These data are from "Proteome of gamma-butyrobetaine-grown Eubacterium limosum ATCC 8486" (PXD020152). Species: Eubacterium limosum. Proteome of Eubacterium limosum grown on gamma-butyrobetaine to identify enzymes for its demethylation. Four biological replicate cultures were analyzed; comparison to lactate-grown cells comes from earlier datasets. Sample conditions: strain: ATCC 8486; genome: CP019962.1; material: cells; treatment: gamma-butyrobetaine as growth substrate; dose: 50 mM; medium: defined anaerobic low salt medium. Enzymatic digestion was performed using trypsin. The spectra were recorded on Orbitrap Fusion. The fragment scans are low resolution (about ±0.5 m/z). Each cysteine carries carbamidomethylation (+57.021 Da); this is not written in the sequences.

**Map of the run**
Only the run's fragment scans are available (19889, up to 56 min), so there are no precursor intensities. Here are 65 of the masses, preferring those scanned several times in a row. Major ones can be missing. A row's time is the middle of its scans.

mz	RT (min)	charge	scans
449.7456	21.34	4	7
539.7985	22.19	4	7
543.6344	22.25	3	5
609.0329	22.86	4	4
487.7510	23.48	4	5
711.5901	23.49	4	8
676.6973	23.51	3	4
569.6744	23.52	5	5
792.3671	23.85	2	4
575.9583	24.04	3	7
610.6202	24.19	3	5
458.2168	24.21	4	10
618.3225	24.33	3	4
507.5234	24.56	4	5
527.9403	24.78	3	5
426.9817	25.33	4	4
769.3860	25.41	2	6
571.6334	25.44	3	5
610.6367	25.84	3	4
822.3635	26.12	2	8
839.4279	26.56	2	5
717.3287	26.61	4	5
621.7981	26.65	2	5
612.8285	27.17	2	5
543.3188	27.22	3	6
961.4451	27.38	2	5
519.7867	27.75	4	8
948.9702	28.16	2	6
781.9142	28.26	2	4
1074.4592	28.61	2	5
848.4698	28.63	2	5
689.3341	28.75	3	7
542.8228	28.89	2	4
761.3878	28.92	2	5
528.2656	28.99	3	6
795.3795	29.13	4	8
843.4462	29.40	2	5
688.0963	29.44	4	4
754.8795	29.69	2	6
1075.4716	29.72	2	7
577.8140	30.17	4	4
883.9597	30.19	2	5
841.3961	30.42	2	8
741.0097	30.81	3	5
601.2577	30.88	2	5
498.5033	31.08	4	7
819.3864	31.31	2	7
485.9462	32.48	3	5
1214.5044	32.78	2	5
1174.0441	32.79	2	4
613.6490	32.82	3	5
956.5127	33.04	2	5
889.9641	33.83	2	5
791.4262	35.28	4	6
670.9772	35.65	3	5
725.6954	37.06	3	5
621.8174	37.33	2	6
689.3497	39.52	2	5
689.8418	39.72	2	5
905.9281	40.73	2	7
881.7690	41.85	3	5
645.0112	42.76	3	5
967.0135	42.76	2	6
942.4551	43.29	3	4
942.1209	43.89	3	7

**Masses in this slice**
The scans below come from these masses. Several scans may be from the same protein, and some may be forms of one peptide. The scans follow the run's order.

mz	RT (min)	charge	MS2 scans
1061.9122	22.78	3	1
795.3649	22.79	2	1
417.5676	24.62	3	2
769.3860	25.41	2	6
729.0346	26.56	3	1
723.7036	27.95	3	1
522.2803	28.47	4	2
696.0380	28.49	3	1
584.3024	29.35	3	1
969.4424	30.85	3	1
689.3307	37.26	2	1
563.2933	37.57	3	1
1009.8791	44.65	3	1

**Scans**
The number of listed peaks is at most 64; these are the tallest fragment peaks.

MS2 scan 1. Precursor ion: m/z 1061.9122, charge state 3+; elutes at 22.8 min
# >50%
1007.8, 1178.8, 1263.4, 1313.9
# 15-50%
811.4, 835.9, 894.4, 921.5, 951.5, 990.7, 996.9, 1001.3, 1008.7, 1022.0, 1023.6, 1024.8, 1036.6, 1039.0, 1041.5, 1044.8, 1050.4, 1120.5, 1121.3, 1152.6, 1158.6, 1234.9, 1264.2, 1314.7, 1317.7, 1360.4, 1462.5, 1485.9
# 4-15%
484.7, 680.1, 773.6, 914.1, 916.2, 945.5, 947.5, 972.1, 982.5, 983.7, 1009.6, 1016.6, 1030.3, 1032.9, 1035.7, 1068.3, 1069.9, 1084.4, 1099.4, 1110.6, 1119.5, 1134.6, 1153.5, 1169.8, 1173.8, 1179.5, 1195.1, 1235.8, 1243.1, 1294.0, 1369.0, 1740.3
Peak identities: 947.5 y8 | 1173.8 y10 +IL | 835.9 y15²⁺ | 1007.8 y18²⁺ +IDD | 1120.5 y20²⁺ +LI | 1234.9 y22²⁺ +ID | 1263.4 y23²⁺ +G | 1313.9 y24²⁺ +T | 914.1 y25³⁺ +L | 990.7 y27³⁺ +ET | 1119.5 b21²⁺ | 811.4 b8-H2O | 1152.6 b11-H2O | 1153.5 b11-H2O 13C
Ranked matches:
1. TLETLTGIDLIIDDTPEAVILSGFDPIRR (fairly high)

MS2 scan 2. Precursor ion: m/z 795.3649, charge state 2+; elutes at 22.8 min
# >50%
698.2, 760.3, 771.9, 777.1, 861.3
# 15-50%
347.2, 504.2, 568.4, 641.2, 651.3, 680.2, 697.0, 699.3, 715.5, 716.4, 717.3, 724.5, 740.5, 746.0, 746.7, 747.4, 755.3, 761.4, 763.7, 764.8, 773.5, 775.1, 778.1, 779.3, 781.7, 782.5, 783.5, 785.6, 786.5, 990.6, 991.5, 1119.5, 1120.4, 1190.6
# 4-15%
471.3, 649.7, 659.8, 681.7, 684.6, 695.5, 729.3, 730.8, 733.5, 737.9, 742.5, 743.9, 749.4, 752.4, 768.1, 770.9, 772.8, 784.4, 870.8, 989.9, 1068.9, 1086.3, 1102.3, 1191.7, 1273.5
Peak identities: 504.2 y4 | 641.2 y5 +H | 698.2 y6 +G | 861.3 y7 +Y | 990.6 y8 +E | 1119.5 y9 +E | 1190.6 y10 +A | 659.8 y11²⁺ +Q | 724.5 y12²⁺ +E | 760.3 y13²⁺ +A | 471.3 b5 | 729.3 b7 +EE | 1086.3 b10 +YGH | 680.2 y6-H2O | 786.5 precursor-H2O²⁺ | 699.3 y6 13C | 991.5 y8 13C | 1120.4 y9 13C | 1191.7 y10 13C
Ranked matches:
1. AAEQAEEYGHSLER (high)

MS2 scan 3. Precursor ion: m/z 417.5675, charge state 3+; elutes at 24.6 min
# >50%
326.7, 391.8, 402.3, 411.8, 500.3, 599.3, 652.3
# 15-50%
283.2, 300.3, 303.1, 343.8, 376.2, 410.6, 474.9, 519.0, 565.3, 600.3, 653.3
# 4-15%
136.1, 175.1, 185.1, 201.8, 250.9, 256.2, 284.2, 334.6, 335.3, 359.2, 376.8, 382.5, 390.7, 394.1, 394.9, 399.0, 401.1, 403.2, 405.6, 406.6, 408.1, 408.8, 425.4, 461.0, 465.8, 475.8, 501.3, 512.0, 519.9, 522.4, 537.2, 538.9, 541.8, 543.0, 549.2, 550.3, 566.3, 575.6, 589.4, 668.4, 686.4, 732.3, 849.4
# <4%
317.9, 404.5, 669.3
Peak identities: 175.1 y1 +R | 303.1 y2 +Q | 402.3 y3 +V | 565.3 y4 +Y | 283.2 y4²⁺ | 652.3 y5 +S | 326.7 y5²⁺ | 376.2 y6²⁺ +V | 500.3 b4 | 250.9 b4²⁺ | 599.3 b5 +V | 300.3 b5²⁺ | 686.4 b6 +S | 343.8 b6²⁺ | 849.4 b7 +Y | 425.4 b7²⁺ | 474.9 b8²⁺ +V | 668.4 b6-H2O | 359.2 a3 | 538.9 b9²⁺ or y9-H2O²⁺ | 411.8 precursor-H2O³⁺ | 136.1 Y immonium | 403.2 y3 13C | 501.3 b4 13C | 566.3 y4 13C | 600.3 b5 13C | 653.3 y5 13C
Ranked matches:
1. RETLVSYVQR (high)

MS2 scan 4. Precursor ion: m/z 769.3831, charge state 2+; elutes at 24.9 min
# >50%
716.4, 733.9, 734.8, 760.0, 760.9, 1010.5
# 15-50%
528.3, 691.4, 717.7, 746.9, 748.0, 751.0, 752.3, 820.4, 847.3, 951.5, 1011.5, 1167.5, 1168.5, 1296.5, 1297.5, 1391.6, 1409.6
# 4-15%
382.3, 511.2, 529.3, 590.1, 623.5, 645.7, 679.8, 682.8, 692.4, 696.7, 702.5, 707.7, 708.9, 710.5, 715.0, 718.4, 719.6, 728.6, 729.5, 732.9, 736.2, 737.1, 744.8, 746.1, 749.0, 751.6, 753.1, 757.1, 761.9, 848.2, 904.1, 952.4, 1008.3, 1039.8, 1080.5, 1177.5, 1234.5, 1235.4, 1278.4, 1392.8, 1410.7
Peak identities: 528.3 y5 | 691.4 y6 +Y | 820.4 y7 +E | 951.5 y8 +M | 1080.5 y9 +E | 1167.5 y10 +S | 1296.5 y11 +E | 1409.6 y12 +I | 847.3 b7 | 1010.5 b8 +Y | 1391.6 b12 | 511.2 y5-NH3 | 760.0 precursor-H2O²⁺ | 529.3 y5 13C | 692.4 y6 13C | 848.2 b7 13C | 952.4 y8 13C | 1011.5 b8 13C | 1168.5 y10 13C | 1297.5 y11 13C | 1392.8 b12 13C | 1410.7 y12 13C
Ranked matches:
1. KIESEMEYPGNIK (high)

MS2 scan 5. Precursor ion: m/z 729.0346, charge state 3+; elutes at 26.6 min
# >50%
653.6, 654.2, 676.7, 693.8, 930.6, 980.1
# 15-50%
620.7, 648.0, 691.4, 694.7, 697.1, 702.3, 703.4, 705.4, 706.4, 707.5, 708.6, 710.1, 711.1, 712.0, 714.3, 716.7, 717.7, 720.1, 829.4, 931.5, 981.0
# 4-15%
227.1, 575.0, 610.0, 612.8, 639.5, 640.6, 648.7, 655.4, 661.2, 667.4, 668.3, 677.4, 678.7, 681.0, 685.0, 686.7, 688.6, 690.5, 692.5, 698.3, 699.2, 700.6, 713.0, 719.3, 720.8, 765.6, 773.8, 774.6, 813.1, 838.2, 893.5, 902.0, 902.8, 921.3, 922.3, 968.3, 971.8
Peak identities: 610.0 y11²⁺ | 710.1 y13²⁺ +SI | 773.8 y14²⁺ +Q | 902.0 y16²⁺ +QQ | 620.7 y17³⁺ +G | 980.1 y18²⁺ +V | 227.1 b2 +LL | 639.5 b6 | 697.1 b13²⁺ | 838.2 y15²⁺ or b16-NH3²⁺ | 930.6 y17²⁺ or y8
Ranked matches:
1. LLVGQQQSIAGCHSVIM[Oxidation]DGR (fairly high)

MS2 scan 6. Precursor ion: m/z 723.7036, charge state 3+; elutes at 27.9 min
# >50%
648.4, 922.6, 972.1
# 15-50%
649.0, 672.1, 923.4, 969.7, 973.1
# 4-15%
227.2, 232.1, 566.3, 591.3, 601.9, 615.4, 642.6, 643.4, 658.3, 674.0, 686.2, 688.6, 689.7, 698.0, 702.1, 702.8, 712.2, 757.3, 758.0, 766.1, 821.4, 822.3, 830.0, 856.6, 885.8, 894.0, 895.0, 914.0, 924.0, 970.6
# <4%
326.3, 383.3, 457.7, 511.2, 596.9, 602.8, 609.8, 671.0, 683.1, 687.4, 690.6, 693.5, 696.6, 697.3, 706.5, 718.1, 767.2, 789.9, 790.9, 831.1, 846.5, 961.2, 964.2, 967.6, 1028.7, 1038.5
Relative to scan 5, the neutral mass is about 15.99 Da lighter. Recurring here: that scan's b2. Shifted by that mass, divided by the ion's charge: scan 5's y11²⁺ to 601.9, y13²⁺ to 702.1, y14²⁺ to 766.1, y16²⁺ to 894.0, y18²⁺ to 972.1.
Peak identities: 232.1 y2 +GR | 591.3 y5 +IMD | 566.3 y10²⁺ | 601.9 y11²⁺ +A | 658.3 y12²⁺ +I | 702.1 y13²⁺ +S | 766.1 y14²⁺ +Q | 830.0 y15²⁺ +Q | 894.0 y16²⁺ +Q | 922.6 y17²⁺ +G | 972.1 y18²⁺ +V | 648.4 y18³⁺ | 1028.7 y19²⁺ +L | 686.2 y19³⁺ | 227.2 b2 +LL | 326.3 b3 +V | 383.3 b4 +G | 967.6 b9 | 1038.5 b10 +A | 789.9 b15²⁺ | 846.5 b16²⁺ +I | 969.7 b18²⁺ +MD | 642.6 y18-H2O³⁺ | 821.4 y15-NH3²⁺ or y15-H2O²⁺
Ranked matches:
1. LLVGQQQSIAGCHSVIMDGR (high)

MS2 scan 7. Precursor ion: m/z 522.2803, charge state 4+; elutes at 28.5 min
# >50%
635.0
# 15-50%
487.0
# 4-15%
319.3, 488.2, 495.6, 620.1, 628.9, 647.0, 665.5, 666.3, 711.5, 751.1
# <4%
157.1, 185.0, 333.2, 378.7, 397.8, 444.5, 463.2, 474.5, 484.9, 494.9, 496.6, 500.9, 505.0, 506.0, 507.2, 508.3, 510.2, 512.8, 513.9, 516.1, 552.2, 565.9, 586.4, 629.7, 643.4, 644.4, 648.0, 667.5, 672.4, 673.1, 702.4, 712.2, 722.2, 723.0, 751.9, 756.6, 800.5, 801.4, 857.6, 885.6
Peak identities: 487.0 y4 | 643.4 y6 +GV | 647.0 y12²⁺ | 711.5 y13²⁺ +E | 635.0 y17³⁺ | 672.4 y18³⁺ +I | 185.0 b2 +AI | 722.2 b13²⁺ | 751.1 b14²⁺ +G | 628.9 y17-H2O³⁺ | 488.2 y4 13C | 644.4 y6 13C
Ranked matches:
1. AIDHEVEGNHVEIGVNLLK (high)

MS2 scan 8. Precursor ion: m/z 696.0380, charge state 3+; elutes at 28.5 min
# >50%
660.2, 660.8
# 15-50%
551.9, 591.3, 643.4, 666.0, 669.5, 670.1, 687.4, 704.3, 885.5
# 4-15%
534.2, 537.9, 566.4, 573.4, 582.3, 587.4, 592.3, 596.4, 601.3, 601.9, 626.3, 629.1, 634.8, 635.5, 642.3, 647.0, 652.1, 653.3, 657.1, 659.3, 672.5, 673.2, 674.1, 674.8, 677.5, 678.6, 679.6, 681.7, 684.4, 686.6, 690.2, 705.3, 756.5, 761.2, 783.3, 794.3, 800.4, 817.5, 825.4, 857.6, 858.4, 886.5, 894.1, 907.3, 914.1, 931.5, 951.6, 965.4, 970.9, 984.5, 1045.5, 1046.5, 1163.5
The same neutral mass as scan 7, in a different charge state and at about the same time. Recurring here: that scan's y6, y12²⁺, y17³⁺ and y18³⁺.
Peak identities: 643.4 y6 | 756.5 y7 +I | 885.5 y8 +E | 984.5 y9 +V | 647.0 y12²⁺ +GNH | 761.2 y14²⁺ +VE | 825.4 y15²⁺ +E | 894.1 y16²⁺ +H | 951.6 y17²⁺ +D | 634.8 y17³⁺ | 672.5 y18³⁺ +I | 566.4 b5 | 794.3 b7 +VE | 965.4 b9 +GN | 551.9 b10²⁺ +H | 601.3 b11²⁺ +V | 666.0 b12²⁺ +E | 800.4 b15²⁺ +IGV | 857.6 b16²⁺ +N | 914.1 b17²⁺ +L | 690.2 precursor-H2O³⁺ | 886.5 y8 13C
Ranked matches:
1. AIDHEVEGNHVEIGVNLLK (high)

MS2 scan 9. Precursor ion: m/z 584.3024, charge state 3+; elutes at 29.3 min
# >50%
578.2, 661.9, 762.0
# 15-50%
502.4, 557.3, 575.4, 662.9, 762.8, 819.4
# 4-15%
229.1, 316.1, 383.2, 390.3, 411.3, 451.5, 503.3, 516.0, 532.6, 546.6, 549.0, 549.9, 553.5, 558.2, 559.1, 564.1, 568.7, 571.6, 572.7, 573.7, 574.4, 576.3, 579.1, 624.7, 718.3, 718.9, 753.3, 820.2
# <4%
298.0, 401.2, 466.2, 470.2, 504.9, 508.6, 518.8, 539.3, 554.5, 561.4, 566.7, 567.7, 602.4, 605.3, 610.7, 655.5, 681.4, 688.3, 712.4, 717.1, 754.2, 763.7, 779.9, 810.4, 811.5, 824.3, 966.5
Peak identities: 516.0 y8²⁺ | 661.9 y10²⁺ +YE | 718.3 y11²⁺ +L | 762.0 y12²⁺ +S | 819.4 y13²⁺ +D | 229.1 b2 +LD | 316.1 b3 +S | 571.6 y9-H2O²⁺ | 411.3 b4-H2O | 578.2 precursor-H2O³⁺
Ranked matches:
1. LDSLYEEQVKELER (fairly high)

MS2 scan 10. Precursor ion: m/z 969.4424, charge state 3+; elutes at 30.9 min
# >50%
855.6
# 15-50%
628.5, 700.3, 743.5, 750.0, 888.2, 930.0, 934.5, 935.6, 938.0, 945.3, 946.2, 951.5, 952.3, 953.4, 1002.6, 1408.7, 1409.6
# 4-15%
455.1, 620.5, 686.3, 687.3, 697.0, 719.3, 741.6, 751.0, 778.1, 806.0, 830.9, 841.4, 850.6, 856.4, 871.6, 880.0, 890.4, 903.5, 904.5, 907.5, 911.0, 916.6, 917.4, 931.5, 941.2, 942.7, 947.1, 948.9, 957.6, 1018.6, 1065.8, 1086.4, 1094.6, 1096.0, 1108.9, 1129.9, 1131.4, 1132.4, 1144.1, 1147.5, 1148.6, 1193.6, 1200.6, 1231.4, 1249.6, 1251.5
Peak identities: 620.5 y6 | 719.3 y7 +V | 903.5 y9 +AI | 1018.6 y10 +D | 1408.7 y13 +CTE | 888.2 y17²⁺ | 952.3 y18²⁺ +E | 1200.6 y22²⁺ | 931.5 y25³⁺ +YND | 700.3 b12²⁺ | 750.0 b13²⁺ +V | 945.3 b16²⁺ +CTE | 1002.6 b17²⁺ +D | 1094.6 b19²⁺ +AI | 1144.1 b20²⁺ +V | 1193.6 b21²⁺ +V | 1251.5 b22²⁺ +D | 850.6 y16-H2O²⁺ | 1409.6 y13 13C
Ranked matches:
1. DYNDSHRDEGPLVCTEDAIVVDTTGK (high)

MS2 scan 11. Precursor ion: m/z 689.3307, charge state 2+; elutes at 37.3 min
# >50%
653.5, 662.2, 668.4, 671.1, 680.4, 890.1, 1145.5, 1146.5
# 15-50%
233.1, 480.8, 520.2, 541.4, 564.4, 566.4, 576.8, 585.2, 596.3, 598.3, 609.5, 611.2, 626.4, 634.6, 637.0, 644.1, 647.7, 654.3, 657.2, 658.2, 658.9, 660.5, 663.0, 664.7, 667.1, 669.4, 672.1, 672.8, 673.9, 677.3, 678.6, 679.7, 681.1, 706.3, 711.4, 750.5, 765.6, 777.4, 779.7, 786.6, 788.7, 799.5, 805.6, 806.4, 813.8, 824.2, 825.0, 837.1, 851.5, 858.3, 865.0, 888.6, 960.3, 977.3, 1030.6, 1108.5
Peak identities: 711.4 y5 | 858.3 y6 +F | 1030.6 y8 +GD | 1145.5 y9 +D | 233.1 b2 +TM | 520.2 b5 +DGD | 667.1 b6 +F | 977.3 b8 +FY | 564.4 y4 or y9-H2O²⁺ | 680.4 precursor-H2O²⁺ | 1146.5 y9 13C
Ranked matches:
1. TMDGDFFYILR (high)

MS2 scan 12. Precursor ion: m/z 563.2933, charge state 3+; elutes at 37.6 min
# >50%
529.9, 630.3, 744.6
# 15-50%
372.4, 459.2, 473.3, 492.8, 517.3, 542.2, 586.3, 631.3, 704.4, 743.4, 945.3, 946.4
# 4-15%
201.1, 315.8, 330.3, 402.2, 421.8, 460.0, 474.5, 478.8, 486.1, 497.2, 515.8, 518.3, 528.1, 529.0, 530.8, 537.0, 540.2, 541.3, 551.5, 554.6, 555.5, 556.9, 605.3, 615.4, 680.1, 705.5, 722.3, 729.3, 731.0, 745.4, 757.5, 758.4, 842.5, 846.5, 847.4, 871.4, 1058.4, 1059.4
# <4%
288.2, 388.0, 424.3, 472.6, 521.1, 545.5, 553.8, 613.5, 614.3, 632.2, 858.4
Peak identities: 288.2 y2 +IR | 402.2 y3 +N | 517.3 y4 +D | 630.3 y5 +L | 315.8 y5²⁺ | 743.4 y6 +I | 372.4 y6²⁺ | 842.5 y7 +V | 421.8 y7²⁺ | 615.4 y10²⁺ +VCQ | 680.1 y11²⁺ +E | 744.6 y12²⁺ +E | 201.1 b2 +SI | 330.3 b3 +E | 459.2 b4 +E | 846.5 b7 +VCQ | 945.3 b8 +V | 473.3 b8²⁺ | 1058.4 b9 +I | 529.9 b9²⁺ | 586.3 b10²⁺ +L | 757.5 b13²⁺ +DNI | 540.2 b5-H2O | 518.3 y4 13C | 541.3 b5-H2O 13C | 631.3 y5 13C | 847.4 b7 13C | 946.4 b8 13C | 1059.4 b9 13C
Ranked matches:
1. SIEEVCQVILDNIR (high)

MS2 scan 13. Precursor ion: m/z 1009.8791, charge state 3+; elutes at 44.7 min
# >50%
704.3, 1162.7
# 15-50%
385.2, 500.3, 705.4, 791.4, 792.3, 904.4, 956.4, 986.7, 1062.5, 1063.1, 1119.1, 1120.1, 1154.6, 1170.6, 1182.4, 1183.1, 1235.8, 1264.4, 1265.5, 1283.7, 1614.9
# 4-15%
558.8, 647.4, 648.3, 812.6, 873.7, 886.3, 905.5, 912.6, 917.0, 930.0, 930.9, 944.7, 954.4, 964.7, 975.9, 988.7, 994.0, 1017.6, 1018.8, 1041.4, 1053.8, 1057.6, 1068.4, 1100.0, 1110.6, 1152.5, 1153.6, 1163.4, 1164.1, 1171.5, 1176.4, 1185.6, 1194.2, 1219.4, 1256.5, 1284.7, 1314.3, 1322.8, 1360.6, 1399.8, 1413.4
Relative to scan 1, this peptide measures about 156.10 Da lighter. Shared peaks include that scan's b21²⁺. Shifted by that mass, divided by the ion's charge: scan 1's y8 to 791.4 (y7 here), y10 to 1017.6 (y9 here), y18²⁺ to 930.0 (y17²⁺ here), y23²⁺ to 1185.6 (y22²⁺ here), y24²⁺ to 1235.8 (y23²⁺ here).
Peak identities: 385.2 y3 +PIR | 500.3 y4 +D | 647.4 y5 +F | 704.3 y6 +G | 791.4 y7 +S | 904.4 y8 +L | 1017.6 y9 +I | 558.8 y10²⁺ +V | 930.0 y17²⁺ | 1100.0 y20²⁺ +DLI | 1185.6 y22²⁺ +GI | 1235.8 y23²⁺ +T | 1057.6 b10 | 1170.6 b11 +I | 1283.7 b12 +I | 1614.9 b15 +DDT | 956.4 b18²⁺ +PEA | 1062.5 b20²⁺ +VI | 1119.1 b21²⁺ +L | 1162.7 b22²⁺ +S | 886.3 y8-H2O | 1152.5 b11-H2O | 1182.4 b23-H2O²⁺ | 705.4 y6 13C | 792.3 y7 13C | 905.5 y8 13C | 1153.6 b11-H2O 13C | 1171.5 b11 13C | 1284.7 b12 13C
Ranked matches:
1. TLETLTGIDLIIDDTPEAVILSGFDPIR (high)

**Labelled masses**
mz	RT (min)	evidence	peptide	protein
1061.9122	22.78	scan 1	TLETLTGIDLIIDDTPEAVILSGFDPIRR	rny
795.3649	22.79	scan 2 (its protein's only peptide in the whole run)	AAEQAEEYGHSLER	ybeY (rests on one peptide)
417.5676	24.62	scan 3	RETLVSYVQR	rny
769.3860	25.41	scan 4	KIESEMEYPGNIK	rny
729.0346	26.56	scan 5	LLVGQQQSIAGCHSVIM[Oxidation]DGR	cmk
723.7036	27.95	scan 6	LLVGQQQSIAGCHSVIMDGR	cmk
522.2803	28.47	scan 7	AIDHEVEGNHVEIGVNLLK	rny
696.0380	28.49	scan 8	AIDHEVEGNHVEIGVNLLK	rny
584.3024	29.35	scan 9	LDSLYEEQVKELER	rny
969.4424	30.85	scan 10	DYNDSHRDEGPLVCTEDAIVVDTTGK	cmk
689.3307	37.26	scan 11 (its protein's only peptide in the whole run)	TMDGDFFYILR	Peptide ABC transporter permease (A0AAC9QYI1) (rests on one peptide)
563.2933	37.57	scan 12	SIEEVCQVILDNIR	cmk
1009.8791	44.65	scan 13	TLETLTGIDLIIDDTPEAVILSGFDPIR	rny

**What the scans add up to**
- Scans 1, 3, 4, 7, 8, 9 and 13: 6 peptides of Ribonuclease Y (rny, A0ABT5UV70). These scans cover residues 127-140, 229-257, 367-385, 429-438 and 488-500 of its 514 residues.
- Scans 5, 6, 10 and 12: 3 peptides of Cytidylate kinase (cmk, A0AAC9W4U7). These scans cover residues 103-122 and 173-212 of its 219 residues.